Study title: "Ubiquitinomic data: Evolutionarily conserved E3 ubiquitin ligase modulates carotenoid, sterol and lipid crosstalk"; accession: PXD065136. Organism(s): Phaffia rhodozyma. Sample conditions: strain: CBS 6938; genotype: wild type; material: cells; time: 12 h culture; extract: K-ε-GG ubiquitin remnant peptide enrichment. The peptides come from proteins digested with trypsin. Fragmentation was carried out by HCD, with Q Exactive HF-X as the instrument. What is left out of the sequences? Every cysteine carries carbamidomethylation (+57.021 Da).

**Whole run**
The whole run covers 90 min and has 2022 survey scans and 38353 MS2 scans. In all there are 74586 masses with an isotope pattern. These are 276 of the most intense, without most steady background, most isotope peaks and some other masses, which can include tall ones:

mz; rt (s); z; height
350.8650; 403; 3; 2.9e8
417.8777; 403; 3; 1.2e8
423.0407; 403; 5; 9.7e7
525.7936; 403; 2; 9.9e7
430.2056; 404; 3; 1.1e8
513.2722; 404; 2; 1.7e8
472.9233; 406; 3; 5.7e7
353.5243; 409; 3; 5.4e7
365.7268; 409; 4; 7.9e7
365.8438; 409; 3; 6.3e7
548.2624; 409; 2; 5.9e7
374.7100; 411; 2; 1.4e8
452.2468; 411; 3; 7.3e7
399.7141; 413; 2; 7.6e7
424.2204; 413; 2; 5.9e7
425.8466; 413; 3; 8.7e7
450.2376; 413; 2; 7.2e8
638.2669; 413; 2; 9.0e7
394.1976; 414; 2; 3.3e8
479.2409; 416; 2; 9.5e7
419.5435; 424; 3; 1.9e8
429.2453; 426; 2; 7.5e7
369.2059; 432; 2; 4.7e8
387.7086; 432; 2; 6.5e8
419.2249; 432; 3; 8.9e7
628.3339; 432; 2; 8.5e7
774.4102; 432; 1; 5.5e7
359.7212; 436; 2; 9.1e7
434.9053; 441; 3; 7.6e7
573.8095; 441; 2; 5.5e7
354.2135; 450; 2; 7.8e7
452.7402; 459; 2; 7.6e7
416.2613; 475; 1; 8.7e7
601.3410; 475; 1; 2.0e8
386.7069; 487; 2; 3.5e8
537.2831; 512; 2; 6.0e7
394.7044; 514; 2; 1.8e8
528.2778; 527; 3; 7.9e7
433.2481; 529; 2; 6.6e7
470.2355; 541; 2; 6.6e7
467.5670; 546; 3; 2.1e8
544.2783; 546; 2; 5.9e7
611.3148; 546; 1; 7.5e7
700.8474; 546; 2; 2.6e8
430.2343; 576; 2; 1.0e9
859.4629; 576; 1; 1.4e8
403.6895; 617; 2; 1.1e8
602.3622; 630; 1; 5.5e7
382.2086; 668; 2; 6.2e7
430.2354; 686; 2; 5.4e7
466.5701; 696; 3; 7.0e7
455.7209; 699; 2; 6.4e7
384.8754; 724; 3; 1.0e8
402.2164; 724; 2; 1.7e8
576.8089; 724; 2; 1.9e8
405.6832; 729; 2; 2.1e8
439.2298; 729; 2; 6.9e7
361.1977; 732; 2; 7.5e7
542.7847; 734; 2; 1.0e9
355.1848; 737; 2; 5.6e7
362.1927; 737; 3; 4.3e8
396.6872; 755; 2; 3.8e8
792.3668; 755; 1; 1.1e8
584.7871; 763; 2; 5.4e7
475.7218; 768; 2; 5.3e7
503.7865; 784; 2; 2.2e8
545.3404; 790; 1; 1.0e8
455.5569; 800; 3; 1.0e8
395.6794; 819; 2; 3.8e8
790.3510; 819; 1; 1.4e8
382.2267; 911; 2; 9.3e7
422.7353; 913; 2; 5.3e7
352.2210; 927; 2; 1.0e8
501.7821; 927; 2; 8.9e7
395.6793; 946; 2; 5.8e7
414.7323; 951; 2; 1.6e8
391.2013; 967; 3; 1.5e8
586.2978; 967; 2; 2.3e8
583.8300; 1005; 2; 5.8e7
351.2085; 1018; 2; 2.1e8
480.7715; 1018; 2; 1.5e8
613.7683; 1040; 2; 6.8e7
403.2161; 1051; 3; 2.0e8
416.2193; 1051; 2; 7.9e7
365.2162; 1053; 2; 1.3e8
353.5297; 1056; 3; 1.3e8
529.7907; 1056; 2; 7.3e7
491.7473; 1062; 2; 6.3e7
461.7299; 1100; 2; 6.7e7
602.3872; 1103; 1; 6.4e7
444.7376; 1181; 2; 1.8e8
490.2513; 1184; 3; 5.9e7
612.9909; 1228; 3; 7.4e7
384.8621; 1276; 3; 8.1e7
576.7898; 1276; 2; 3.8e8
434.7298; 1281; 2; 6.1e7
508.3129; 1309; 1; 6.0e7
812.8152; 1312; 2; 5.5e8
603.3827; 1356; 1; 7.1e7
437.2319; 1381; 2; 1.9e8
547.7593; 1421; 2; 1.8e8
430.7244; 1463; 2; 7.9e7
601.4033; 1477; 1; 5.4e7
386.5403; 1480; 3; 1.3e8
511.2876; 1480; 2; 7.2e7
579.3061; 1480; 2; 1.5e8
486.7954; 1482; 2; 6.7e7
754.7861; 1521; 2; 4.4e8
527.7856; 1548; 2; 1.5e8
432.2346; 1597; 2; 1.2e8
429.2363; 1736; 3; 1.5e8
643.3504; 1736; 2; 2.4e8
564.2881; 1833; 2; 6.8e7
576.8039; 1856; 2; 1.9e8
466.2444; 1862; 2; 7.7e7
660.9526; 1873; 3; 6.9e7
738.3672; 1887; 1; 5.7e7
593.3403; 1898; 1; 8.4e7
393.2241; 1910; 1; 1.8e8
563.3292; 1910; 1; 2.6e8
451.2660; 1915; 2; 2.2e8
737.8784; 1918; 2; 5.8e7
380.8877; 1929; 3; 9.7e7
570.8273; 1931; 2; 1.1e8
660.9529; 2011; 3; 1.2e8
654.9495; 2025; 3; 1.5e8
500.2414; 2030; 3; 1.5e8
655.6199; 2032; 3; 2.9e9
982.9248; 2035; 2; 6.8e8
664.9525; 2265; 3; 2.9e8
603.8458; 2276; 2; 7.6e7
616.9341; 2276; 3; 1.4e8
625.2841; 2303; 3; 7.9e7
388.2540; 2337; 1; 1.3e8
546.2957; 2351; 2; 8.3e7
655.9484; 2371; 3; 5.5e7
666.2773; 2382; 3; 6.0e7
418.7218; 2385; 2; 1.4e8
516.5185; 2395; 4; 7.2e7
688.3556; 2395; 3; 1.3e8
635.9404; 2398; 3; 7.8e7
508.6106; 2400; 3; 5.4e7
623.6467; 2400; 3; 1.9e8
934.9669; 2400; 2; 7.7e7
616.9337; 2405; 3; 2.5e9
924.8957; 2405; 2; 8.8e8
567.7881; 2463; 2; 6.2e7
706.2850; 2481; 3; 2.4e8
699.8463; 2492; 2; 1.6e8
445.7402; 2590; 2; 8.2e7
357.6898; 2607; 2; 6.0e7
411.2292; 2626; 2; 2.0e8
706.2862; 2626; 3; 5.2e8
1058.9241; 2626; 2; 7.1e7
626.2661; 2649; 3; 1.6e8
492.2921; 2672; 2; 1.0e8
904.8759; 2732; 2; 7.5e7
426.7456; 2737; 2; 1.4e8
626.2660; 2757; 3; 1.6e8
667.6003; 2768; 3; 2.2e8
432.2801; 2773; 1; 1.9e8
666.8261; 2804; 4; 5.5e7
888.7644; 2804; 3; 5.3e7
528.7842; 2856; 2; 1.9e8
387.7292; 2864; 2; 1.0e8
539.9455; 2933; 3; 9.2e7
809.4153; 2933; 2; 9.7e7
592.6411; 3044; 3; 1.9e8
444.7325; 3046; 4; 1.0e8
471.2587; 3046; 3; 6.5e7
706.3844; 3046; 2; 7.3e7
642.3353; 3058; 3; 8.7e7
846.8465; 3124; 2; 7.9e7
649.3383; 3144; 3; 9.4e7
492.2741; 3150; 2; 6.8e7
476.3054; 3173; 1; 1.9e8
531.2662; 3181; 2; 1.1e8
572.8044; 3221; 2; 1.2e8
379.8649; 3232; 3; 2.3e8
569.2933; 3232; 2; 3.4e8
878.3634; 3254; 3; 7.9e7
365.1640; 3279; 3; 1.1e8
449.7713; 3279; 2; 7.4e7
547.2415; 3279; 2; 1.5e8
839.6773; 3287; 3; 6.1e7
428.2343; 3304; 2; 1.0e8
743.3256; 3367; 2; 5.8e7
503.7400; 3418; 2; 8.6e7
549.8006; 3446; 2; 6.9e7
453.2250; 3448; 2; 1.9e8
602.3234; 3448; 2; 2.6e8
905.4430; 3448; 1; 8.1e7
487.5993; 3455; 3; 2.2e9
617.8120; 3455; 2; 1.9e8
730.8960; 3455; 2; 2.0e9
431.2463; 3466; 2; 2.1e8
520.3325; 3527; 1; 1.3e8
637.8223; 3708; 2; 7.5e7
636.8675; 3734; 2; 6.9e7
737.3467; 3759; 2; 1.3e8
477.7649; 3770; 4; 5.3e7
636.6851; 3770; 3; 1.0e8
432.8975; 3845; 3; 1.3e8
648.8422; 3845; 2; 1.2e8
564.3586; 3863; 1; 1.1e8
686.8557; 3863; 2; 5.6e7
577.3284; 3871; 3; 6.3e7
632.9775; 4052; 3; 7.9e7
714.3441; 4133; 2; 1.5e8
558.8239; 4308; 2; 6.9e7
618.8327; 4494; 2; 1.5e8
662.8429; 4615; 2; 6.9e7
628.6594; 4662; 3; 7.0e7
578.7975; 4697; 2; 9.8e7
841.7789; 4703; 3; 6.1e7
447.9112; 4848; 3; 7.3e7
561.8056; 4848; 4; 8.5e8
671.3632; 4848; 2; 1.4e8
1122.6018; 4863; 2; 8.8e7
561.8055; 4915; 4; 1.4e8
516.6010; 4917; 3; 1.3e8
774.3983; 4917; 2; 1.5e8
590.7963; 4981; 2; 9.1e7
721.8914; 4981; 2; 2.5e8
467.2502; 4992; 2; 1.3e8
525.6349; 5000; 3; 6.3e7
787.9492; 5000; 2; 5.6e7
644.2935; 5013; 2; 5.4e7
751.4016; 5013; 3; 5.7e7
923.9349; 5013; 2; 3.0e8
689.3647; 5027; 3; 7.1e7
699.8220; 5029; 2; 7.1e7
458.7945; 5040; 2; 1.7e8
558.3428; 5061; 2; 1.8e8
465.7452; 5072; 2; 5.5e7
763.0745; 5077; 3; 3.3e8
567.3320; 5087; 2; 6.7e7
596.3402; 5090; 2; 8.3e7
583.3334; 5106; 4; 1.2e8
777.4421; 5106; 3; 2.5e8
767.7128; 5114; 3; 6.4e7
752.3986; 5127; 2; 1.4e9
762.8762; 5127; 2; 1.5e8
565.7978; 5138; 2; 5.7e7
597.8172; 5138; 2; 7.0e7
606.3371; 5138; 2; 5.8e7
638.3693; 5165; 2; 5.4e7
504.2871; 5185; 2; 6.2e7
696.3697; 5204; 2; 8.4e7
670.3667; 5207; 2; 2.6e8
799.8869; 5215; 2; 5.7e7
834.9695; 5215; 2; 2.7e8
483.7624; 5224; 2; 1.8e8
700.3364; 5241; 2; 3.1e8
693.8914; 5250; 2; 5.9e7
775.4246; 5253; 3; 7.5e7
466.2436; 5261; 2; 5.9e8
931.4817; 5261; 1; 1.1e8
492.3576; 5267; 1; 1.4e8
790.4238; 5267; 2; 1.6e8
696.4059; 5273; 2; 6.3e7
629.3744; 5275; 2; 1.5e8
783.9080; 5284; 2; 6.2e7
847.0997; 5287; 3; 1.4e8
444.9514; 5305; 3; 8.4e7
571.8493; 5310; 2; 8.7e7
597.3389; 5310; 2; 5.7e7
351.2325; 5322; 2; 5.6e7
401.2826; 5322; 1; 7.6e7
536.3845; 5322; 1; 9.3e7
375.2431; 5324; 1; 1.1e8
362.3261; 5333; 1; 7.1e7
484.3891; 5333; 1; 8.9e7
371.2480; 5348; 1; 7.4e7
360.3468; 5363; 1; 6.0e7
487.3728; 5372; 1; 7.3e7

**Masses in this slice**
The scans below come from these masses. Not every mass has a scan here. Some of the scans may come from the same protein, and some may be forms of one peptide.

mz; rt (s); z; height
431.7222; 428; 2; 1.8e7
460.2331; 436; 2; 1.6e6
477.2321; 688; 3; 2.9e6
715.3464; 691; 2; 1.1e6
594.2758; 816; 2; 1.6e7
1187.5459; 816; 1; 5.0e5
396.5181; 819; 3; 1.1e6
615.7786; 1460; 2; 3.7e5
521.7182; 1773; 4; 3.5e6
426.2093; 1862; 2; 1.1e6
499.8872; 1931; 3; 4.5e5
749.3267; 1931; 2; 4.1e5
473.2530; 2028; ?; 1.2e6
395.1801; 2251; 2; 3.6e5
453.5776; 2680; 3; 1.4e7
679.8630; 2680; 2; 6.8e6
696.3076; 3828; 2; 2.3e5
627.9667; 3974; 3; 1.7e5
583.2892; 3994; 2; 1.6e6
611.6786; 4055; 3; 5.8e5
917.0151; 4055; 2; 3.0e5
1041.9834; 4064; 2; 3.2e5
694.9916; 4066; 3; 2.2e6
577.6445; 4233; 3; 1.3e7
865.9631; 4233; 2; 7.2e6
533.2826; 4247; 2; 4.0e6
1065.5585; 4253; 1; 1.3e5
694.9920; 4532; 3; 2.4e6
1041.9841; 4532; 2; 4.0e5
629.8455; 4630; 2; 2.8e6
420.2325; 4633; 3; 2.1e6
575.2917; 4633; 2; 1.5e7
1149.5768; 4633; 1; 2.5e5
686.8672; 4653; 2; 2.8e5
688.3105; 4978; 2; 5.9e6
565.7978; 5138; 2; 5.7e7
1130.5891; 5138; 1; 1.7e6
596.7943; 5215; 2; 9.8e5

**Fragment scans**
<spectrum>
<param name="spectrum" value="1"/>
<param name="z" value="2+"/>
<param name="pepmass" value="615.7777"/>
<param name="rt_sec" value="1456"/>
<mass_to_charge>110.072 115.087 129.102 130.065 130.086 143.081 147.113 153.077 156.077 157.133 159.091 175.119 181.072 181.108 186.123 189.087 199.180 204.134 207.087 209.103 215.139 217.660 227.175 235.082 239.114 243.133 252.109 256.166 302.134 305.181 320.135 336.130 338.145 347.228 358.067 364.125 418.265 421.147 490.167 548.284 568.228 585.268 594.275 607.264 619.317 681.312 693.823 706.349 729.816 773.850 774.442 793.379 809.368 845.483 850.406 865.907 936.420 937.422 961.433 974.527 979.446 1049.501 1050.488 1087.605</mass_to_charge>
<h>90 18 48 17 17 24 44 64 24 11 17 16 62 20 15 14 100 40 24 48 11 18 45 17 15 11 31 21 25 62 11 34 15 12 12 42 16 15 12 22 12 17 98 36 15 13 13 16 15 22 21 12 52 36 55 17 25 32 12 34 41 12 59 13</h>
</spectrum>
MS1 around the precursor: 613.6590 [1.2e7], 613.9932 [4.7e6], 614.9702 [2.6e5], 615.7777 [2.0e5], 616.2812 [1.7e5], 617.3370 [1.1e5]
Best candidate: [Carbamyl]-HAEGSSAGWTGK - high
Source protein: Glutamate dehydrogenase (gdhA, C6EVR5, Phaffia rhodozyma)
Interpreted peaks:
110.072,H immonium
129.102,y1-H2O
130.086,y1-NH3
147.113,y1
153.077,a1
159.091,W immonium
181.072,b1
186.123,y2-H2O
204.134,y2
252.109,b2
305.181,y3
548.284,y5
607.264,precursor-NH3^2
619.317,y6
706.349,y7
793.379,y8
850.406,y9
961.433,y10-H2O
979.446,y10
1050.488,y11

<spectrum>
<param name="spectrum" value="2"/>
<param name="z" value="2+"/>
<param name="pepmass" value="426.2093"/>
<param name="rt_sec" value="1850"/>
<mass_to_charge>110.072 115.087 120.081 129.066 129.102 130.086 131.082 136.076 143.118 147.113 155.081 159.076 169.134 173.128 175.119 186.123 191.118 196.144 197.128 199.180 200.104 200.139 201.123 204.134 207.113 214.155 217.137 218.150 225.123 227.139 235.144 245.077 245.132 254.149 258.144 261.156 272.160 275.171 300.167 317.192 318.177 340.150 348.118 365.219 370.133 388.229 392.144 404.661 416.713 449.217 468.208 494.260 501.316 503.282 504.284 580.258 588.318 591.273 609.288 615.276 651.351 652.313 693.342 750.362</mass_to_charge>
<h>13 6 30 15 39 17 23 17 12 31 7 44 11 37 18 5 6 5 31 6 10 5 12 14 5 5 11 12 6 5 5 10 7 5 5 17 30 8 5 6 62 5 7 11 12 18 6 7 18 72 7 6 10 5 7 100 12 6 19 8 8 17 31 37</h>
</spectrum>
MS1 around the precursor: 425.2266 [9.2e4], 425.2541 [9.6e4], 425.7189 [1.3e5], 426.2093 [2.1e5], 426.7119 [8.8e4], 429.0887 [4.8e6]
Best candidate: TGLMMGGGK - very high
Source protein: Glutamate dehydrogenase (gdhA, C6EVR5, Phaffia rhodozyma)
Interpreted peaks:
129.102,y1-H2O
130.086,y1-NH3
131.082,a2
147.113,y1
159.076,b2
186.123,y2-H2O
204.134,y2
217.137,int LM-CO
245.132,int LM
254.149,b3-H2O
261.156,y3
272.160,b3
300.167,y4-H2O
318.177,y4
449.217,y5
580.258,y6
693.342,y7
750.362,y8

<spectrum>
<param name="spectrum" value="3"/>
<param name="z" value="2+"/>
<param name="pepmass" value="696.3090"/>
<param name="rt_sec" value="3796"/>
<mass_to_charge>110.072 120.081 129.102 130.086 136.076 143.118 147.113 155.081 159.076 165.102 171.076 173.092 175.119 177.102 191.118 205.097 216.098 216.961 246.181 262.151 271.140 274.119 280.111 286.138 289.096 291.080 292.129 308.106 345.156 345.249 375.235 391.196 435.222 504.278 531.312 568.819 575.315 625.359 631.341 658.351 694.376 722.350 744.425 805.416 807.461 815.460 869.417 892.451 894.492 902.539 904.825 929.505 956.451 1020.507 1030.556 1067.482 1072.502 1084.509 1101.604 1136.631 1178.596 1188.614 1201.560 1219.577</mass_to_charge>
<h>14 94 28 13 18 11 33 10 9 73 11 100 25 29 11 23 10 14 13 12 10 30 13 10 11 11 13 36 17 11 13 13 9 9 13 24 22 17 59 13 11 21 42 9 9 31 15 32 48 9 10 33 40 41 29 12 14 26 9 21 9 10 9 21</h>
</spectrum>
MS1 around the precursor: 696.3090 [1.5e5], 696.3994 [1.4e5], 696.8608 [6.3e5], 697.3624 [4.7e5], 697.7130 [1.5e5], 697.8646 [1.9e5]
Best candidate: FCQSFM[Oxidation]AELSR - very high
Source protein: Glutamate dehydrogenase (gdhA, C6EVR5, Phaffia rhodozyma)
Interpreted peaks:
120.081,F immonium
175.119,y1
262.151,y2
280.111,a2
308.106,b2
375.235,y3
504.278,y4
575.315,y5
658.351,y6-CH4SO
722.350,y6
805.416,y7-CH4SO
869.417,y7
892.451,y8-CH4SO
956.451,y8
1020.507,y9-CH4SO
1067.482,y9-NH3
1084.509,y9
Looks chimeric with: GFSATNAIGNDVVK, charge 2, m/z 696.86; its peaks: y1 147.113, b2 205.097, y2 246.181, b3 292.129, y3 345.249, y6 631.341, y7 744.425, y8 815.460, y9 929.505, y10 1030.556

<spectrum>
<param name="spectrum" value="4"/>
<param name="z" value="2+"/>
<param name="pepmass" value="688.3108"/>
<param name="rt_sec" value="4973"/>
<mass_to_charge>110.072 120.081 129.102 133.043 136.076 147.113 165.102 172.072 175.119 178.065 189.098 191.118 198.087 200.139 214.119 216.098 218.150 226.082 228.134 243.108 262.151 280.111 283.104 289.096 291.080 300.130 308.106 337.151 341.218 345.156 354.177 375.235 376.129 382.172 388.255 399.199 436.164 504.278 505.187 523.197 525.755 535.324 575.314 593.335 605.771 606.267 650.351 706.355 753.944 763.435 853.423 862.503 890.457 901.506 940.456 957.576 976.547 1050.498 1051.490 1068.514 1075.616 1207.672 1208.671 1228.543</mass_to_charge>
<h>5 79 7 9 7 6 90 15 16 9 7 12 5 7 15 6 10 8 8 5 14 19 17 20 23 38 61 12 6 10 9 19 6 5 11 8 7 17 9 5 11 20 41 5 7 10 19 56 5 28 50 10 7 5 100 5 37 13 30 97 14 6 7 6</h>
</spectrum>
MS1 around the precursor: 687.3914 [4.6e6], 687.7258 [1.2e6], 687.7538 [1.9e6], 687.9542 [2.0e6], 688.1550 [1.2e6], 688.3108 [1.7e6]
Against scan 3, the neutral mass is about 16.00 Da lighter. Recurring here: scan 3's b2, y1, y2, y3, y4 and y5. Moved by the same mass: scan 3's y6 to 706.355, y7 to 853.423, y8 to 940.456, y9 to 1068.514.
Best candidate: FCQSFMAELSR - very high
Source protein: Glutamate dehydrogenase (gdhA, C6EVR5, Phaffia rhodozyma)
Interpreted peaks:
120.081,F immonium
133.043,C(cam) immonium
175.119,y1
198.087,int QS-H2O
216.098,int QS
262.151,y2
280.111,a2
289.096,int CQ
308.106,b2
375.235,y3
376.129,int CQS
436.164,b3
504.278,y4
505.187,b4-H2O
523.197,b4
525.755,y9-H2O^2
575.314,y5
605.771,y10-H2O^2
606.267,y10-NH3^2
706.355,y6
853.423,y7
940.456,y8
1050.498,y9-H2O
1051.490,y9-NH3
1068.514,y9
1228.543,y10

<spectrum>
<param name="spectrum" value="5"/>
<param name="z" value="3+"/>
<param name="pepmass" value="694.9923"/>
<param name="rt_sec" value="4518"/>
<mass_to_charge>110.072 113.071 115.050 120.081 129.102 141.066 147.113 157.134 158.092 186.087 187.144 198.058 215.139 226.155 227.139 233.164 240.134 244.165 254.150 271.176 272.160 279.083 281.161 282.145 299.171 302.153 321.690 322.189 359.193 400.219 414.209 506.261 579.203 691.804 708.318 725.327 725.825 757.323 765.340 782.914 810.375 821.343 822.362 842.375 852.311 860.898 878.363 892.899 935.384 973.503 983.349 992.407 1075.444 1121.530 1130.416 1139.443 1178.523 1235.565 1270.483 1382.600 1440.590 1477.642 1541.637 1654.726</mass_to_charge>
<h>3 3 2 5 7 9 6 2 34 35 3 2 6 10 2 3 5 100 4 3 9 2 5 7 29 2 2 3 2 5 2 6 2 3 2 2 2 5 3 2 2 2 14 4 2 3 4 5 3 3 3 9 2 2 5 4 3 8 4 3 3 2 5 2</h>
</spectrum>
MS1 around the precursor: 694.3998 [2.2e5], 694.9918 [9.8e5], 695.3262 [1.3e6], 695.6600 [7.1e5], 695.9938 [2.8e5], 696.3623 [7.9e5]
Best candidate: NALTGLMM[Oxidation]GGGK[GG]GGSDFDPK - very high
Source protein: Glutamate dehydrogenase (gdhA, C6EVR5, Phaffia rhodozyma)
Interpreted peaks:
115.050,int GG
120.081,F immonium
129.102,y1-H2O
147.113,y1
158.092,a2
186.087,b2
187.144,int LT-CO
215.139,int LT
226.155,y2-H2O
227.139,y2-NH3
244.165,y2
254.150,int LTG-H2O
271.176,a3
272.160,int LTG
279.083,int MM[Oxidation]
281.161,b3-H2O
282.145,b3-NH3
299.171,b3
302.153,int GLM
359.193,y3
400.219,b4
414.209,int GGGK[GG]
506.261,y4
691.804,y13^2
708.318,y6
725.327,y14-CH4SO^2
725.825,y14-CH4SO^2 M+1
757.323,y14^2
765.340,y7
810.375,y16-CH4SO^2
822.362,y8
842.375,y16^2
860.898,y17-CH4SO^2
892.899,y17^2
1121.530,y10
1235.565,y12
1382.600,y13

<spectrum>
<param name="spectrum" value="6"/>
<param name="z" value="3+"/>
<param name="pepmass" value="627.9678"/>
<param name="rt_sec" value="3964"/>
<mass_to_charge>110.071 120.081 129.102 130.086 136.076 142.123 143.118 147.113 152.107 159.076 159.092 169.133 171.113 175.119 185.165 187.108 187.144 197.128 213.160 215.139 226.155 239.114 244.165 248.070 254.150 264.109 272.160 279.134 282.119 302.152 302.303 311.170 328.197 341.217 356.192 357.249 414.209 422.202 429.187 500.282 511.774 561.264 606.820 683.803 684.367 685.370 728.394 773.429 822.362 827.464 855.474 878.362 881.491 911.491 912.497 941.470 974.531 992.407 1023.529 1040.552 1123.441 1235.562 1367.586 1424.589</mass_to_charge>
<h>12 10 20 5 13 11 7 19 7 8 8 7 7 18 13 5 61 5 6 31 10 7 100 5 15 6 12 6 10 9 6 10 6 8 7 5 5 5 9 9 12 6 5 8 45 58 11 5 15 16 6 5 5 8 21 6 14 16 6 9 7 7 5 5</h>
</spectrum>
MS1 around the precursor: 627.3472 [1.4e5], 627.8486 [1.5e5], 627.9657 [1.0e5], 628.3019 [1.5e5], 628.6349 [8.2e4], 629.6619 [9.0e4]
Relative to scan 5, the neutral mass is about 201.07 Da lighter. The peaks in common include scan 5's y1, y2, y8 and y12.
Best candidate: LTGLMMGGGK[GG]GGSDFDPK - high
Source protein: Glutamate dehydrogenase (gdhA, C6EVR5, Phaffia rhodozyma)
Interpreted peaks:
120.081,F immonium
129.102,y1-H2O
130.086,y1-NH3
147.113,y1
187.144,a2
197.128,b2-H2O
215.139,b2
226.155,y2-H2O
244.165,y2
254.150,b3-H2O
272.160,b3
302.152,int GLM
414.209,int GGGK[GG]
561.264,y10^2
683.803,y13^2
822.362,y8
1235.562,y12

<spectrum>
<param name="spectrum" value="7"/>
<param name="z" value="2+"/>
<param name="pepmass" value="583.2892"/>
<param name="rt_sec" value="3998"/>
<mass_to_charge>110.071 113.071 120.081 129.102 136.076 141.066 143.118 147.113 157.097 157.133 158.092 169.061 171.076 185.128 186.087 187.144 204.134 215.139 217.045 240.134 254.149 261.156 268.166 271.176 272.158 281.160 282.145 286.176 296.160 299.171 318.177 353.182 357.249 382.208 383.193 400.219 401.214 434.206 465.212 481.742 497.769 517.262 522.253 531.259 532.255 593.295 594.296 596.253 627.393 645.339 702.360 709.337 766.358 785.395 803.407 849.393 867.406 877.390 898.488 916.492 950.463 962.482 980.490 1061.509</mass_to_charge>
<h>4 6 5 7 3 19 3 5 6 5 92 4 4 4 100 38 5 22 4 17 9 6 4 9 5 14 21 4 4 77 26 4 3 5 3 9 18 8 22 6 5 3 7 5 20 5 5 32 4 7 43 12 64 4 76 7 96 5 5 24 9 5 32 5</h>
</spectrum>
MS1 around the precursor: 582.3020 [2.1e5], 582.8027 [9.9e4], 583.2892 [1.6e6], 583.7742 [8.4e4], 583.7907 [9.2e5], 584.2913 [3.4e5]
Compared with scan 2, the neutral mass is about 314.16 Da heavier. Recurring here: scan 2's y1, y2, y3 and y4.
Best candidate: NALTGLMM[Oxidation]GGGK - very high
Source protein: Glutamate dehydrogenase (gdhA, C6EVR5, Phaffia rhodozyma)
Interpreted peaks:
129.102,y1-H2O
147.113,y1
157.133,int AL-CO
158.092,a2
169.061,b2-NH3
185.128,int AL
186.087,b2
187.144,int LT-CO
204.134,y2
215.139,int LT
254.149,int LTG-H2O
261.156,y3
268.166,int ALT-H2O
271.176,a3
272.158,int LTG
281.160,b3-H2O
282.145,b3-NH3
286.176,int ALT
299.171,b3
318.177,y4
382.208,b4-H2O
383.193,b4-NH3
400.219,b4
401.214,y5-CH4SO
434.206,y9^2
465.212,y5
481.742,y10-H2O^2
517.262,y11-H2O^2
532.255,y6-CH4SO
596.253,y6
645.339,y7-CH4SO
702.360,y8-CH4SO
709.337,y7
766.358,y8
803.407,y9-CH4SO
849.393,y9-H2O
867.406,y9
916.492,y10-CH4SO
962.482,y10-H2O
980.490,y10

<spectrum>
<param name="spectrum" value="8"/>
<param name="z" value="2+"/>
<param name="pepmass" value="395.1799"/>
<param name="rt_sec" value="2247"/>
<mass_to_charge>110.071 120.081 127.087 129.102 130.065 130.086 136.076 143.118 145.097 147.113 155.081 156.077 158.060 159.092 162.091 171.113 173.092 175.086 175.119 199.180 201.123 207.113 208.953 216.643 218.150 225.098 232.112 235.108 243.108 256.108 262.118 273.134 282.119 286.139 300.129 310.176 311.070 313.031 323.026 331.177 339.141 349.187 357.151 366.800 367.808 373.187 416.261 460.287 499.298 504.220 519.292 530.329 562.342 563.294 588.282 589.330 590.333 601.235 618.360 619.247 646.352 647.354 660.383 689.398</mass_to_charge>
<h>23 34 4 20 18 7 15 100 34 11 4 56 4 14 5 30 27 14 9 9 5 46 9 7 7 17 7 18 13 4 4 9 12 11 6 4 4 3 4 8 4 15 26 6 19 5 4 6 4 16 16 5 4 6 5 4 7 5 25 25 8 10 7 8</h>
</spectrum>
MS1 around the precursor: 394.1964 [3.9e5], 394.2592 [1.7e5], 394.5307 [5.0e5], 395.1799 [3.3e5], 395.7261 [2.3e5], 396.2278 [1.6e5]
Best candidate: GLDFGGSH - very high
Source protein: Glutamate dehydrogenase (gdhA, C6EVR5, Phaffia rhodozyma)
Interpreted peaks:
110.071,H immonium
120.081,F immonium
143.118,a2
156.077,y1
171.113,b2
225.098,y2-H2O
243.108,y2
262.118,int FGG
282.119,y3-H2O
286.139,b3
300.129,y3
339.141,y4-H2O
357.151,y4
504.220,y5
601.235,y6-H2O
619.247,y6

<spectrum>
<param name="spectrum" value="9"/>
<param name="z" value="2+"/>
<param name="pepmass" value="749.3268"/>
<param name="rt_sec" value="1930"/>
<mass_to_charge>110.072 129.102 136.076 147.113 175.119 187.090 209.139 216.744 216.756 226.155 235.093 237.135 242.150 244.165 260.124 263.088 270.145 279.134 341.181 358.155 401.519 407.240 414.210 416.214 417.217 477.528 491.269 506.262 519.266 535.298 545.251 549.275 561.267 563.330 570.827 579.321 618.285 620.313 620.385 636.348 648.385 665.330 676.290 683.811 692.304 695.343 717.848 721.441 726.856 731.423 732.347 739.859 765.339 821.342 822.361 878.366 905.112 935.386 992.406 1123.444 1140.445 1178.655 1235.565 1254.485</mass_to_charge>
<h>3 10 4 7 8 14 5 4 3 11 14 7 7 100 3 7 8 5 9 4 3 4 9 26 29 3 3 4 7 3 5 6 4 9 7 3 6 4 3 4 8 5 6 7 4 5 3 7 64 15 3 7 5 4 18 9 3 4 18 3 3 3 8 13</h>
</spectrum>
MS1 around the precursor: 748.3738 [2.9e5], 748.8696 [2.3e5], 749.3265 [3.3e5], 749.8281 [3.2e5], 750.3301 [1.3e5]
Relative to scan 6, the neutral mass is about 384.24 Da lighter. The peaks in common include that scan's y1, y2, y8, y10^2, y12 and y13^2.
Best candidate: MMGGGK[GG]GGSDFDPK - very high
Source protein: Glutamate dehydrogenase (gdhA, C6EVR5, Phaffia rhodozyma)
Interpreted peaks:
129.102,y1-H2O
147.113,y1
226.155,y2-H2O
235.093,a2
244.165,y2
263.088,b2
341.181,y3-H2O
358.155,b7-H2O^2
414.210,int GGGK[GG]
506.262,y4
561.267,y10^2
618.285,y12^2
676.290,b6
683.811,y13^2
765.339,y7
822.361,y8
1235.565,y12
1254.485,b12

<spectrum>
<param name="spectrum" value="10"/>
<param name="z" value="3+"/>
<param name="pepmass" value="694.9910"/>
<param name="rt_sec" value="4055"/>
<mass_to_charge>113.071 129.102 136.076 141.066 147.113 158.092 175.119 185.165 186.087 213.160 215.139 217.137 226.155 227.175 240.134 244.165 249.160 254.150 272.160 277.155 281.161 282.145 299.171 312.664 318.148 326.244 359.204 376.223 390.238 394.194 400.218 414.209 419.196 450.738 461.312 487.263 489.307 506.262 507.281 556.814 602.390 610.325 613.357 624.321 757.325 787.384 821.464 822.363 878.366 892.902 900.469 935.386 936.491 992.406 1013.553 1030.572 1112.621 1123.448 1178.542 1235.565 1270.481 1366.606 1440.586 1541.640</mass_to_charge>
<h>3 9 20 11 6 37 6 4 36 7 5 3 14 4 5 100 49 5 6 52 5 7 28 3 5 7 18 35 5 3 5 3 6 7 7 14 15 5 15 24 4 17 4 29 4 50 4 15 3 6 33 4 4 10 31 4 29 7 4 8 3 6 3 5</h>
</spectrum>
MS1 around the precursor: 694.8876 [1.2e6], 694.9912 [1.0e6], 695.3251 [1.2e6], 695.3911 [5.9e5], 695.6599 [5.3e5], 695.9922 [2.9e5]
Same precursor as scan 5, but 8 min earlier. A modification may sit on another residue here, which would move the fragments between the two sites. Recurring here: scan 5's b4, y1, y2, y4, y8, y12, y14^2 and y17^2.
Best candidate: NALTGLM[Oxidation]MGGGK[GG]GGSDFDPK - high; or NALTGLMM[Oxidation]GGGK[GG]GGSDFDPK - very low
Same sequence; the site is what is uncertain.
Source protein: Glutamate dehydrogenase (gdhA, C6EVR5, Phaffia rhodozyma)
Interpreted peaks, taking the likeliest candidate:
129.102,y1-H2O
147.113,y1
158.092,a2
186.087,b2
226.155,y2-H2O
244.165,y2
254.150,int LTG-H2O
272.160,int LTG
281.161,b3-H2O
282.145,b3-NH3
299.171,b3
318.148,int GLM[Oxidation]
400.218,b4
414.209,int GGGK[GG]
419.196,int TGLM[Oxidation]
506.262,y4
757.325,y14^2
822.363,y8
892.902,y17^2
1178.542,y11
1235.565,y12
1366.606,y13

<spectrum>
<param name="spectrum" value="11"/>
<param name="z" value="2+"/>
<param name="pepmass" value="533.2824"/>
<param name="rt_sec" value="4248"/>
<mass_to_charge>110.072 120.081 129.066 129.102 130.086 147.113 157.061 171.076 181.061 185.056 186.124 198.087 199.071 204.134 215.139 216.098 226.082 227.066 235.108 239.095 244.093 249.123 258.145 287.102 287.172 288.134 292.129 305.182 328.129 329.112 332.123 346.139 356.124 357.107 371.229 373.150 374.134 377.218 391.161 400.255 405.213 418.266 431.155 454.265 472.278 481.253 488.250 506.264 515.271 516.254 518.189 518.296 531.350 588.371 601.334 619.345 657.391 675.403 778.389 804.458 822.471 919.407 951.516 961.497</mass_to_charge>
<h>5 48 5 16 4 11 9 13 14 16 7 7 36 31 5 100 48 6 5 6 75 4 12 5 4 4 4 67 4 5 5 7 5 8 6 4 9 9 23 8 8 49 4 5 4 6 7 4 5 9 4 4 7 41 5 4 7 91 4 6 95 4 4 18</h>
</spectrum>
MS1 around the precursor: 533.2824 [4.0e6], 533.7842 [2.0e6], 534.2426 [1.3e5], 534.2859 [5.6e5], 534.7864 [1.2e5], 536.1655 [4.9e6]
Best candidate: NEFSGILTGK - very high
Source protein: Glutamate dehydrogenase (gdhA, C6EVR5, Phaffia rhodozyma)
Interpreted peaks:
120.081,F immonium
129.102,y1-H2O
130.086,y1-NH3
147.113,y1
186.124,y2-H2O
204.134,y2
215.139,int LT
216.098,a2
226.082,b2-H2O
227.066,b2-NH3
235.108,int FS
244.093,b2
258.145,int SGI
287.172,y3-H2O
292.129,int FSG
305.182,y3
371.229,int SGIL
373.150,b3-H2O
374.134,b3-NH3
391.161,b3
400.255,y4-H2O
405.213,int FSGI
418.266,y4
518.189,b5-NH3
531.350,y5
588.371,y6
657.391,y7-H2O
675.403,y7
804.458,y8-H2O
822.471,y8
951.516,y9

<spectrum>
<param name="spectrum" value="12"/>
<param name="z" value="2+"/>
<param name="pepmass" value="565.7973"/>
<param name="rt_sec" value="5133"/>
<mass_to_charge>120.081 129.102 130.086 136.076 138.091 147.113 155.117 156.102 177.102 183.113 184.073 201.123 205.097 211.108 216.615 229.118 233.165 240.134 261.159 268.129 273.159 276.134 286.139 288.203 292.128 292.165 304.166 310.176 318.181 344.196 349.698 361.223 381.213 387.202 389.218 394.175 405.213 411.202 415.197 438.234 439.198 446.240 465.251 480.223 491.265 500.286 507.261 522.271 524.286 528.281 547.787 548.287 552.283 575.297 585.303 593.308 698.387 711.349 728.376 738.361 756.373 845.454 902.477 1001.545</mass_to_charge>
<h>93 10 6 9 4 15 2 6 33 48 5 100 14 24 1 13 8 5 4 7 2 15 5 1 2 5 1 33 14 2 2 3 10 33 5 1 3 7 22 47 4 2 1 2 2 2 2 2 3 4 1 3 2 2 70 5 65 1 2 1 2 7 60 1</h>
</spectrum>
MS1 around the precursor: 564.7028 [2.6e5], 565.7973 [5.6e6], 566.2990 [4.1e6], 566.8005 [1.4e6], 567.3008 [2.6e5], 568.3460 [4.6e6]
Best candidate: EVGFLFGAYK - very high
Source protein: Glutamate dehydrogenase (gdhA, C6EVR5, Phaffia rhodozyma)
Interpreted peaks:
120.081,F immonium
129.102,y1-H2O
130.086,y1-NH3
136.076,Y immonium
147.113,y1
177.102,int GF-CO
201.123,a2
205.097,int GF
211.108,b2-H2O
229.118,b2
233.165,int FL-CO
261.159,int FL
268.129,b3-H2O
276.134,int FGA
286.139,b3
292.128,int GAY
292.165,y2-H2O
304.166,int VGF
310.176,y2
318.181,int GFL
349.698,y6^2
381.213,y3
389.218,int LFGA
415.197,b4-H2O
438.234,y4
439.198,int FGAY
465.251,int GFLF
528.281,b5-H2O
585.303,y5
698.387,y6
845.454,y7
902.477,y8
1001.545,y9

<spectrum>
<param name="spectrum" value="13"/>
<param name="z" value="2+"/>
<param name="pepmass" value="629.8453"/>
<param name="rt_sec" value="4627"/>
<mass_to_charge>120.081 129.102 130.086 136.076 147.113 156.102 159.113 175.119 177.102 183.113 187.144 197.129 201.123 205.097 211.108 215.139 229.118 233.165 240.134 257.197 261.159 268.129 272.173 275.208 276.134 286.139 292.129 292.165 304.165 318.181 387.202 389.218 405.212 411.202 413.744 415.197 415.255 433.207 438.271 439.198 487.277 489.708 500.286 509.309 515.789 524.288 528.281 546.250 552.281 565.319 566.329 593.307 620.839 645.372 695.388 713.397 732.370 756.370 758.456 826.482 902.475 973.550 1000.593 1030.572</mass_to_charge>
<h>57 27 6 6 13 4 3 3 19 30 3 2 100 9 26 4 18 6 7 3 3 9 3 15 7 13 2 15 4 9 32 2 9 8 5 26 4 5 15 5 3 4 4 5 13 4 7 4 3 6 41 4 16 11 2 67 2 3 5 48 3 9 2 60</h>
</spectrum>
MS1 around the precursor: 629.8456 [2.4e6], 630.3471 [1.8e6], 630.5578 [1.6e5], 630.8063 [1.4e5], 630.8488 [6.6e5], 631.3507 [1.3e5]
Against scan 12, the neutral mass is about 128.10 Da heavier. The peaks in common include scan 12's b2, b3 and y1. Moved by the same mass: scan 12's y2 to 438.271 (y3 here), y3 to 509.309 (y4 here), y4 to 566.329 (y5 here), y5 to 713.397 (y6 here), y6 to 826.482 (y7 here).
Best candidate: EVGFLFGAYKK - very high
Source protein: Glutamate dehydrogenase (gdhA, C6EVR5, Phaffia rhodozyma)
Interpreted peaks:
120.081,F immonium
129.102,y1-H2O
130.086,y1-NH3
136.076,Y immonium
147.113,y1
177.102,int GF-CO
201.123,a2
205.097,int GF
211.108,b2-H2O
229.118,b2
233.165,int FL-CO
257.197,y2-H2O
261.159,int FL
268.129,b3-H2O
275.208,y2
276.134,int FGA
286.139,b3
292.129,int GAY
292.165,int YK
304.165,int VGF
318.181,int GFL
389.218,int LFGA
405.212,a4
413.744,y7^2
415.197,b4-H2O
433.207,b4
438.271,y3
439.198,int FGAY
487.277,y8^2
509.309,y4
515.789,y9^2
528.281,b5-H2O
565.319,y10^2
566.329,y5
620.839,precursor-H2O^2
713.397,y6
732.370,b7-H2O
826.482,y7
973.550,y8
1030.572,y9

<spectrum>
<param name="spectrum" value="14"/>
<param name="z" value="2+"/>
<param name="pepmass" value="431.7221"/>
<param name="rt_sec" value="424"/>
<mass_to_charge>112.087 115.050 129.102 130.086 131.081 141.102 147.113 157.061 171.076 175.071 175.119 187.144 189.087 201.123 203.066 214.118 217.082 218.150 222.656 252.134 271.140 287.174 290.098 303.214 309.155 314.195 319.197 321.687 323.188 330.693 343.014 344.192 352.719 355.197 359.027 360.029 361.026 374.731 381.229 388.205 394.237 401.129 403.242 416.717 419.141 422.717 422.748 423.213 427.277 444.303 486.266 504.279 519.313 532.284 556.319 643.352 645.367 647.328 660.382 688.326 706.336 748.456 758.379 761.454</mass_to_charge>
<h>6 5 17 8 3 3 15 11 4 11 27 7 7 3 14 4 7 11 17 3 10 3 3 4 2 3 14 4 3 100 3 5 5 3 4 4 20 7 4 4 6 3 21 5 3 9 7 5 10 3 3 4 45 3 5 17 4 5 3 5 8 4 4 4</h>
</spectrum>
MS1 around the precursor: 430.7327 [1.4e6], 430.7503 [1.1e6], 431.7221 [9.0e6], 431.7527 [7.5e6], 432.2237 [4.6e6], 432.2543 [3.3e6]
Best candidate: SDSEIRR - very high
Source protein: Glutamate dehydrogenase (gdhA, C6EVR5, Phaffia rhodozyma)
Interpreted peaks:
112.087,R-NH3 immonium
175.071,a2
175.119,y1
189.087,int SE-CO
203.066,b2
217.082,int SE
287.174,y4^2
290.098,b3
314.195,y2-NH3
321.687,y5-H2O^2
330.693,y5^2
388.205,y6^2
401.129,b4-H2O
419.141,b4
422.717,precursor-H2O^2
423.213,precursor-NH3^2
427.277,y3-NH3
444.303,y3
486.266,int SEIR
556.319,y4-NH3
643.352,y5-NH3
660.382,y5
688.326,b6
758.379,y6-NH3

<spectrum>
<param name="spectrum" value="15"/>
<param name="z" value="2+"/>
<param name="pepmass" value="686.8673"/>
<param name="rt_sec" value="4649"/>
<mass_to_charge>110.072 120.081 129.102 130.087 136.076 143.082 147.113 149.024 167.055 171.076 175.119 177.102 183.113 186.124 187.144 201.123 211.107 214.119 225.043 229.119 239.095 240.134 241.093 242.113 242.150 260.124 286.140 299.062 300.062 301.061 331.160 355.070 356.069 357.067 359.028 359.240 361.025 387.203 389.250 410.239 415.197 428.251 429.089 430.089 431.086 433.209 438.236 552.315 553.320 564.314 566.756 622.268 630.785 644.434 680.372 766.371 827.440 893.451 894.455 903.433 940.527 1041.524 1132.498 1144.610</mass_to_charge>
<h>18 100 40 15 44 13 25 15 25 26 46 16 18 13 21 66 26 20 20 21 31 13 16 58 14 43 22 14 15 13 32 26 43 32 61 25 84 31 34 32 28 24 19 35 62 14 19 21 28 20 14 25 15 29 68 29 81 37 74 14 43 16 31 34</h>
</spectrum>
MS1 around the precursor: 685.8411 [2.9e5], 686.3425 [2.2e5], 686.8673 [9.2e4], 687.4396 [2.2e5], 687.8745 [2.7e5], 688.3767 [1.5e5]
Relative to scan 13, this peptide measures about 114.04 Da heavier. The peaks in common include that scan's b2, b3, b4 and y1. Shifted by that mass: scan 13's y2 to 389.250, y3 to 552.315, y5 to 680.372, y6 to 827.440, y7 to 940.527.
Best candidate: EVGFLFGAYK[GG]K - very high
Source protein: Glutamate dehydrogenase (gdhA, C6EVR5, Phaffia rhodozyma)
Interpreted peaks:
120.081,F immonium
129.102,y1-H2O
130.087,y1-NH3
136.076,Y immonium
147.113,y1
201.123,a2
211.107,b2-H2O
229.119,b2
286.140,b3
389.250,y2
415.197,b4-H2O
433.209,b4
552.315,y3
680.372,y5
827.440,y6
940.527,y7
1144.610,y9
Looks chimeric with: STAAFPTAWYQK, charge 2, m/z 685.84; its peaks: b3 260.124, b4 331.160, y3 438.236, y7 893.451

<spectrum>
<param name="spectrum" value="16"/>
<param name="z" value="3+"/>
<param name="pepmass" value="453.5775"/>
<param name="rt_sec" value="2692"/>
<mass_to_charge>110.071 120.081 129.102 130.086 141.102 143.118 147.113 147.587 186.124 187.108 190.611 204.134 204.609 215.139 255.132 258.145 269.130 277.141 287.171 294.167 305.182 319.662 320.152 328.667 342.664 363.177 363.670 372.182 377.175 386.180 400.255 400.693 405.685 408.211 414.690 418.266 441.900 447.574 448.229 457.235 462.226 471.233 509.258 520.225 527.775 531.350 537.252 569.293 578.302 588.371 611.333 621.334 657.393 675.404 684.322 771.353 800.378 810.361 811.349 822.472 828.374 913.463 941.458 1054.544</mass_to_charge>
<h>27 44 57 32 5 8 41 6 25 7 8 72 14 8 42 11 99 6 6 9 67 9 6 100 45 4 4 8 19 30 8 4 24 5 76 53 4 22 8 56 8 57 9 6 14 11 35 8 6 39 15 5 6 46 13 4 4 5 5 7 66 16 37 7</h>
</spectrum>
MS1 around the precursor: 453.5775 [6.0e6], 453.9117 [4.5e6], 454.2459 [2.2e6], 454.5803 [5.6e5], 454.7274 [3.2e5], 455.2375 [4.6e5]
Compared with scan 11, the neutral mass is about 293.16 Da heavier. Recurring here: that scan's y1, y2, y3, y4, y5, y6, y7 and y8. Shifted by that mass: scan 11's b2 to 537.252 (b4 here), b3 to 684.322 (b5 here).
Best candidate: HRNEFSGILTGK - very high
Source protein: Glutamate dehydrogenase (gdhA, C6EVR5, Phaffia rhodozyma)
Interpreted peaks:
110.071,H immonium
120.081,F immonium
129.102,y1-H2O
130.086,y1-NH3
147.113,y1
147.587,b2^2
186.124,y2-H2O
187.108,y2-NH3
204.134,y2
204.609,b3^2
215.139,int LT
258.145,int SGI
269.130,b4^2
277.141,b2-NH3
287.171,y3-H2O
294.167,b2
305.182,y3
342.664,b5^2
377.175,b6-H2O^2
386.180,b6^2
400.255,y4-H2O
405.685,b7-H2O^2
408.211,b3
414.690,b7^2
418.266,y4
447.574,precursor-H2O^3
462.226,b8-H2O^2
471.233,b8^2
509.258,a4
520.225,b4-NH3
527.775,b9^2
531.350,y5
537.252,b4
569.293,b10-H2O^2
578.302,b10^2
588.371,y6
611.333,y11^2
657.393,y7-H2O
675.404,y7
684.322,b5
771.353,b6
800.378,a7
810.361,b7-H2O
811.349,b7-NH3
822.472,y8
828.374,b7
913.463,a8
941.458,b8
1054.544,b9

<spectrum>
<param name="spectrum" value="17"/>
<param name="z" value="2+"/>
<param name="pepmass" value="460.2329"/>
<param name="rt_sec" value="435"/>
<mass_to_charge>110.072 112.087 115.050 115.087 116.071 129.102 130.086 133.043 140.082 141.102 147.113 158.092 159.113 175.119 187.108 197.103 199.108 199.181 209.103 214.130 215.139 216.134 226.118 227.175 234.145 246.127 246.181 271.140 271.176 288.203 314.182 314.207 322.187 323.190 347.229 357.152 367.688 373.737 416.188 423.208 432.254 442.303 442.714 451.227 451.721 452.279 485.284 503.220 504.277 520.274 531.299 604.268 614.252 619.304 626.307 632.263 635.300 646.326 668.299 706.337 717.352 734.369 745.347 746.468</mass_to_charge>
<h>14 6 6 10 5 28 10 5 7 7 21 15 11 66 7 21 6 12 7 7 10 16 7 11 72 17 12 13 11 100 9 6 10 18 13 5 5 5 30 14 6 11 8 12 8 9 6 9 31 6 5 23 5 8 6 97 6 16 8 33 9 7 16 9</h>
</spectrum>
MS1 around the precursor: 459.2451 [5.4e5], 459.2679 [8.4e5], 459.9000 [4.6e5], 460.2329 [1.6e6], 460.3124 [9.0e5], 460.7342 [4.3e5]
Best candidate: GRSDSEIR - very high
Source protein: Glutamate dehydrogenase (gdhA, C6EVR5, Phaffia rhodozyma)
Interpreted peaks:
112.087,R-NH3 immonium
158.092,y1-NH3
175.119,y1
197.103,b2-NH3
214.130,b2
271.176,y2-NH3
288.203,y2
416.188,b4
423.208,y7-NH3^2
451.227,precursor-H2O^2
451.721,precursor-NH3^2
503.220,b5
504.277,y4
604.268,a6
614.252,b6-H2O
619.304,y5
632.263,b6
706.337,y6
717.352,a7
745.347,b7

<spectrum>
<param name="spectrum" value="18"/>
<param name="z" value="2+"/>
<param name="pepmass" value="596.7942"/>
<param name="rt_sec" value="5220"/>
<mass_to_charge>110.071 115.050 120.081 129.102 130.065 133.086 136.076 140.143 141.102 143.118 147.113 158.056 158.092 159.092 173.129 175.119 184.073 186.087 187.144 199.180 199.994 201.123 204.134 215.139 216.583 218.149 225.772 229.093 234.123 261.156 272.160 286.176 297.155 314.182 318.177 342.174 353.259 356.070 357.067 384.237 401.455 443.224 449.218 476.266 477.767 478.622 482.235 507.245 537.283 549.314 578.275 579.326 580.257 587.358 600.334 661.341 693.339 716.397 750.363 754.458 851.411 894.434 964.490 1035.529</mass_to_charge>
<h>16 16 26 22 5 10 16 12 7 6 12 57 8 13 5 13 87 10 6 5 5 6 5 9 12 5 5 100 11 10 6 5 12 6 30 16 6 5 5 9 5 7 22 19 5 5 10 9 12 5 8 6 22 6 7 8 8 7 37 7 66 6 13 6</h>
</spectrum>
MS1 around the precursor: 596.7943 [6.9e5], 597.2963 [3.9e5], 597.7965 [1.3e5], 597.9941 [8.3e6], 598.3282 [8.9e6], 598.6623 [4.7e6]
Compared with scan 7, this peptide measures about 27.01 Da heavier. Recurring here: scan 7's y1, y2, y3 and y4.
Best candidate: [Carbamyl]-NALTGLMMGGGK - high
Source protein: Glutamate dehydrogenase (gdhA, C6EVR5, Phaffia rhodozyma)
Interpreted peaks:
115.050,int GG
129.102,y1-H2O
147.113,y1
158.056,b1
187.144,int LT-CO
204.134,y2
215.139,int LT
229.093,b2
261.156,y3
272.160,int LTG
286.176,int ALT
314.182,a3
318.177,y4
342.174,b3
443.224,b4
449.218,y5
482.235,b5-H2O
580.257,y6
693.339,y7
750.363,y8
851.411,y9
964.490,y10
1035.529,y11

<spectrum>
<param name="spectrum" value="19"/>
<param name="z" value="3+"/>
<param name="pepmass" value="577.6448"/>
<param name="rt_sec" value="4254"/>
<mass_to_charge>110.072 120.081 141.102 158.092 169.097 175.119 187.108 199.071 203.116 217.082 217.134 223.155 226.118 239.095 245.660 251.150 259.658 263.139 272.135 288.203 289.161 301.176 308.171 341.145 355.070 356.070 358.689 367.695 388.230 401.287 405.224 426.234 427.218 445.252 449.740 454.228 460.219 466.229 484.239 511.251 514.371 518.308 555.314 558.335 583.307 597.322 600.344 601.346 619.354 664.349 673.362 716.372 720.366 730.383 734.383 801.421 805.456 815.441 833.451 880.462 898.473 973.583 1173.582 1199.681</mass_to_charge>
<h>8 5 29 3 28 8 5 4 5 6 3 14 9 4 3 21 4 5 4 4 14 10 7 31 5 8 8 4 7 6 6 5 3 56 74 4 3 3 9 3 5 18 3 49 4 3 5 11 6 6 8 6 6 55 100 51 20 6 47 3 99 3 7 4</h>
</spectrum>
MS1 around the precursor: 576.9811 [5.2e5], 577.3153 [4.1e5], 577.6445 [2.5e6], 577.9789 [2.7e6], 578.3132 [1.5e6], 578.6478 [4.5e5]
Best candidate: HIGPLTDVPAGDIGVGGR - very high
Source protein: Glutamate dehydrogenase (gdhA, C6EVR5, Phaffia rhodozyma)
Interpreted peaks:
110.072,H immonium
141.102,int PA-CO
158.092,y1-NH3
169.097,int PA
175.119,y1
199.071,int TD-H2O
203.116,b4^2
217.082,int TD
223.155,a2
226.118,int PAG
251.150,b2
259.658,b5^2
272.135,y3-NH3
289.161,y3
301.176,b6-H2O^2
308.171,b3
341.145,int PAGD
358.689,b7-H2O^2
367.695,b7^2
388.230,y4
405.224,b4
427.218,int PLTD
445.252,y5
449.740,y10^2
454.228,int PAGDI
511.251,int PAGDIG
518.308,b5
558.335,y6
601.346,b6-H2O
619.354,b6
673.362,y7
716.372,b7-H2O
730.383,y8
734.383,b7
801.421,y9
805.456,a8
815.441,b8-H2O
833.451,b8
880.462,y10-H2O
898.473,y10
1173.582,b12

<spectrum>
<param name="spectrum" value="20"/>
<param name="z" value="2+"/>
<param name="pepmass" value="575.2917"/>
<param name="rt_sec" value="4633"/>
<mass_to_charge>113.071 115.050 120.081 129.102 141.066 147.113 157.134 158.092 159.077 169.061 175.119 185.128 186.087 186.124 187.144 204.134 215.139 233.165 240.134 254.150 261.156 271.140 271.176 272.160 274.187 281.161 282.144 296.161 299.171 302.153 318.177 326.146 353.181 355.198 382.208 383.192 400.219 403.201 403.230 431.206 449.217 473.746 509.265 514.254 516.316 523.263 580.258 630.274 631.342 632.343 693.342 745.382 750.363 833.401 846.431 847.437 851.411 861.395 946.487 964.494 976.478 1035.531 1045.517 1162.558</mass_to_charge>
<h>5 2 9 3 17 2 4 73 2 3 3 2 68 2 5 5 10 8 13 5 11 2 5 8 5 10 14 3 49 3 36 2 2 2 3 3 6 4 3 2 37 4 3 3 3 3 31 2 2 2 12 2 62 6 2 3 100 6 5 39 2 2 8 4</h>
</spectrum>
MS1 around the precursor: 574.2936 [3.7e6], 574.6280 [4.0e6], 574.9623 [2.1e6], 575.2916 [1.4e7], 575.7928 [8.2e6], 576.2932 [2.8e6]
Against scan 7, the neutral mass is about 16.00 Da lighter. Recurring here: scan 7's b2, b3, b4, y1, y2, y3 and y4. Shifted by that mass: that scan's y5 to 449.217, y6 to 580.258, y7 to 693.342, y8 to 750.363, y9 to 851.411.
Best candidate: NALTGLMMGGGK - very high
Source protein: Glutamate dehydrogenase (gdhA, C6EVR5, Phaffia rhodozyma)
Interpreted peaks:
115.050,int GG
129.102,y1-H2O
141.066,int TG-H2O
147.113,y1
157.134,int AL-CO
158.092,a2
159.077,int TG
169.061,b2-NH3
185.128,int AL
186.087,b2
186.124,y2-H2O
187.144,int LT-CO
204.134,y2
215.139,int LT
254.150,int LTG-H2O
261.156,y3
271.176,a3
272.160,int LTG
281.161,b3-H2O
282.144,b3-NH3
299.171,b3
302.153,int GLM
318.177,y4
382.208,b4-H2O
383.192,b4-NH3
400.219,b4
403.201,int TGLM
449.217,y5
473.746,y10-H2O^2
509.265,y11-H2O^2
580.258,y6
693.342,y7
750.363,y8
833.401,y9-H2O
851.411,y9
946.487,y10-H2O
964.494,y10
1035.531,y11

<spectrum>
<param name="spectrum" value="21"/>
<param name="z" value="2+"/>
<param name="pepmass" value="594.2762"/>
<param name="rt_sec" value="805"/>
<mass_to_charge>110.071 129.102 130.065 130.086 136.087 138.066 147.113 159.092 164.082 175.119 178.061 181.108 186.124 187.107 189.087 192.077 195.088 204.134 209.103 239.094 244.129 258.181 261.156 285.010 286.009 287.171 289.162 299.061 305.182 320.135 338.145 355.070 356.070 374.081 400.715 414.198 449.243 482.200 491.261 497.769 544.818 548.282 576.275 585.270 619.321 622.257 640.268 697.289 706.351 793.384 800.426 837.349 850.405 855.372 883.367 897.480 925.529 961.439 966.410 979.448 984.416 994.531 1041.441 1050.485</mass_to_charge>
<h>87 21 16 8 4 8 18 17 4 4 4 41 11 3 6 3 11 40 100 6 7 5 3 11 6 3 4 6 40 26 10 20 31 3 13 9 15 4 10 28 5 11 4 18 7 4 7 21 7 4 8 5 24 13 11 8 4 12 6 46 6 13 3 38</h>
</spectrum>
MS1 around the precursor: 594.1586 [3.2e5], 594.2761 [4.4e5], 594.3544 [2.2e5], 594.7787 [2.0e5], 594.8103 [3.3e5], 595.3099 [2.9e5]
Compared with scan 1, this peptide measures about 43.00 Da lighter. The peaks in common include that scan's y3, y5, y6, y7, y8, y9, y10 and y11. Moved by the same mass: that scan's b2 to 209.103.
Best candidate: HAEGSSAGWTGK - very high
Source protein: Glutamate dehydrogenase (gdhA, C6EVR5, Phaffia rhodozyma)
Interpreted peaks:
110.071,H immonium
129.102,y1-H2O
130.086,y1-NH3
147.113,y1
159.092,W immonium
181.108,a2
186.124,y2-H2O
187.107,y2-NH3
204.134,y2
209.103,b2
287.171,y3-H2O
305.182,y3
320.135,b3-H2O
338.145,b3
482.200,b5
491.261,y4
548.282,y5
585.270,precursor-H2O^2
619.321,y6
622.257,b7-H2O
640.268,b7
697.289,b8
706.351,y7
793.384,y8
850.405,y9
855.372,a9
883.367,b9
961.439,y10-H2O
966.410,b10-H2O
979.448,y10
984.416,b10
1041.441,b11
1050.485,y11

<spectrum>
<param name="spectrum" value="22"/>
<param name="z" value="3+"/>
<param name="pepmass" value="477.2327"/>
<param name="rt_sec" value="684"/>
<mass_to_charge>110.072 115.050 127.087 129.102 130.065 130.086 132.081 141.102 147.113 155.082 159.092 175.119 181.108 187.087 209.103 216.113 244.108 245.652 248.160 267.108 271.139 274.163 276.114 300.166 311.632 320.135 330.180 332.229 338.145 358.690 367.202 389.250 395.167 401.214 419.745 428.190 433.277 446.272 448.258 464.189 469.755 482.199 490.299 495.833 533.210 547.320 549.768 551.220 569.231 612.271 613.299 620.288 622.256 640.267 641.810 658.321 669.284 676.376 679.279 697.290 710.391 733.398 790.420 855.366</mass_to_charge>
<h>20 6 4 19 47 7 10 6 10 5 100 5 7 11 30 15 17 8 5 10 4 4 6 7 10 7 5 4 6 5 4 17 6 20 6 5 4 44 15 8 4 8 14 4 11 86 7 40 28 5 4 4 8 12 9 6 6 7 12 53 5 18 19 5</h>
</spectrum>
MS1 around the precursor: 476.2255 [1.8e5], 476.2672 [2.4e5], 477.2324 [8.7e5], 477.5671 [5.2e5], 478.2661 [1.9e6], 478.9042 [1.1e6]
Against scan 21, this peptide measures about 242.14 Da heavier. The peaks in common include scan 21's b2, b3, b5, b7, b8 and y1. Shifted by that mass: scan 21's y2 to 446.272 (y3 here), y3 to 547.320 (y4 here), y4 to 733.398 (y5 here), y5 to 790.420 (y6 here).
Best candidate: HAEGSSAGWTGK[GG]K - very high
Source protein: Glutamate dehydrogenase (gdhA, C6EVR5, Phaffia rhodozyma)
Interpreted peaks:
110.072,H immonium
129.102,y1-H2O
130.086,y1-NH3
147.113,y1
159.092,W immonium
181.108,a2
209.103,b2
216.113,int GW-CO
244.108,int GW
274.163,y4^2
276.114,b6-H2O^2
300.166,int GK[GG]
311.632,b7-H2O^2
320.135,b3-H2O
338.145,b3
358.690,y5-NH3^2
367.202,y5^2
389.250,y2
395.167,b4
401.214,int TGK[GG]
446.272,y3
464.189,b5-H2O
482.199,b5
547.320,y4
551.220,b6-H2O
569.231,b6
612.271,a7
622.256,b7-H2O
640.267,b7
679.279,b8-H2O
697.290,b8
733.398,y5
790.420,y6

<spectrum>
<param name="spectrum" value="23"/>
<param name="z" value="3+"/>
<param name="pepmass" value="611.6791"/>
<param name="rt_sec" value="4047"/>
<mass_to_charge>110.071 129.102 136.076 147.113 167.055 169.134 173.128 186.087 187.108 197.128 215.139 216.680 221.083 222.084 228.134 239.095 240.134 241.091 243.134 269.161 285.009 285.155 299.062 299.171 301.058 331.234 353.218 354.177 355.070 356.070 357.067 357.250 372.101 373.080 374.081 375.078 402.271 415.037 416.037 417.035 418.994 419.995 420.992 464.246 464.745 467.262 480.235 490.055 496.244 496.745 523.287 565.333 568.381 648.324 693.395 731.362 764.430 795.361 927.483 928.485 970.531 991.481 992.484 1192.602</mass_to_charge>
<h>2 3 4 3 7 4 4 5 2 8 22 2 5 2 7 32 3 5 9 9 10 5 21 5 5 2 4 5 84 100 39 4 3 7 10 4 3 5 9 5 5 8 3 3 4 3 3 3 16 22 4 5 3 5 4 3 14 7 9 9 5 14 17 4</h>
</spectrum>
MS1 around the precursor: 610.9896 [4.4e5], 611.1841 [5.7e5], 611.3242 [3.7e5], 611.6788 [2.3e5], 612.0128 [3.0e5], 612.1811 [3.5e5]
Best candidate: K[GG]VLISGSGNVAQYAALK - high
Source protein: Glutamate dehydrogenase (gdhA, C6EVR5, Phaffia rhodozyma)
Interpreted peaks:
129.102,y1-H2O
136.076,Y immonium
147.113,y1
331.234,y3
402.271,y4
565.333,y5
568.381,b4
693.395,y6
764.430,y7
970.531,b9

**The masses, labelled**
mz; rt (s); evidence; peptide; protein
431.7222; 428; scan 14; SDSEIRR; gdhA
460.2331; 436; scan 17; GRSDSEIR; gdhA
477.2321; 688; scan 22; HAEGSSAGWTGK[GG]K; gdhA
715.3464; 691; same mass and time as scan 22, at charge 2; HAEGSSAGWTGK[GG]K; gdhA
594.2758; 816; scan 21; HAEGSSAGWTGK; gdhA
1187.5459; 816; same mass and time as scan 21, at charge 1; HAEGSSAGWTGK; gdhA
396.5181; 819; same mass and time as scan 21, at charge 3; HAEGSSAGWTGK; gdhA
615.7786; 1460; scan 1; [Carbamyl]-HAEGSSAGWTGK; gdhA
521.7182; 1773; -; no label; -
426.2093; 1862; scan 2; TGLMMGGGK; gdhA
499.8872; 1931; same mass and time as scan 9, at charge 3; MMGGGK[GG]GGSDFDPK; gdhA
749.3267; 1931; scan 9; MMGGGK[GG]GGSDFDPK; gdhA
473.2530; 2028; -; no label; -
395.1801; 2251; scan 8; GLDFGGSH; gdhA
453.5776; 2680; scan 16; HRNEFSGILTGK; gdhA
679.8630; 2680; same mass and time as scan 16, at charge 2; HRNEFSGILTGK; gdhA
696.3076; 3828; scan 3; FCQSFM[Oxidation]AELSR; gdhA
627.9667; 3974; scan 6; LTGLMMGGGK[GG]GGSDFDPK; gdhA
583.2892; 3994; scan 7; NALTGLMM[Oxidation]GGGK; gdhA
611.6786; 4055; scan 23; K[GG]VLISGSGNVAQYAALK; gdhA
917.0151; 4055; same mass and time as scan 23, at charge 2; K[GG]VLISGSGNVAQYAALK; gdhA
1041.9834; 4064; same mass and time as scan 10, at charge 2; NALTGLM[Oxidation]MGGGK[GG]GGSDFDPK (site uncertain); gdhA
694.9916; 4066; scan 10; NALTGLM[Oxidation]MGGGK[GG]GGSDFDPK (site uncertain); gdhA
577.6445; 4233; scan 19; HIGPLTDVPAGDIGVGGR; gdhA
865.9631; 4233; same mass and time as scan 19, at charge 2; HIGPLTDVPAGDIGVGGR; gdhA
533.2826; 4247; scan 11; NEFSGILTGK; gdhA
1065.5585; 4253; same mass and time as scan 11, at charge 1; NEFSGILTGK; gdhA
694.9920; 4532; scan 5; NALTGLMM[Oxidation]GGGK[GG]GGSDFDPK; gdhA
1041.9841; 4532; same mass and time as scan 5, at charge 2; NALTGLMM[Oxidation]GGGK[GG]GGSDFDPK; gdhA
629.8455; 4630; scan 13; EVGFLFGAYKK; gdhA
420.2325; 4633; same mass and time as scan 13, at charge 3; EVGFLFGAYKK; gdhA
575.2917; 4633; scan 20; NALTGLMMGGGK; gdhA
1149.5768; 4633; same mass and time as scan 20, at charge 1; NALTGLMMGGGK; gdhA
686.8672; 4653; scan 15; EVGFLFGAYK[GG]K; gdhA
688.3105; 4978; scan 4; FCQSFMAELSR; gdhA
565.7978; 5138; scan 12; EVGFLFGAYK; gdhA
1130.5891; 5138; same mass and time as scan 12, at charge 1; EVGFLFGAYK; gdhA
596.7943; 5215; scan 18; [Carbamyl]-NALTGLMMGGGK; gdhA

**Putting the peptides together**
- Scans 1, 2, 3, 4, 5, 6, 7, 8, 9, 10, 11, 12, 13, 14, 15, 16, 17, 18, 19, 20, 21, 22 and 23: 17 peptides of Glutamate dehydrogenase (gdhA, C6EVR5, Phaffia rhodozyma). These scans cover residues 101-189 and 209-237 of its 455 residues.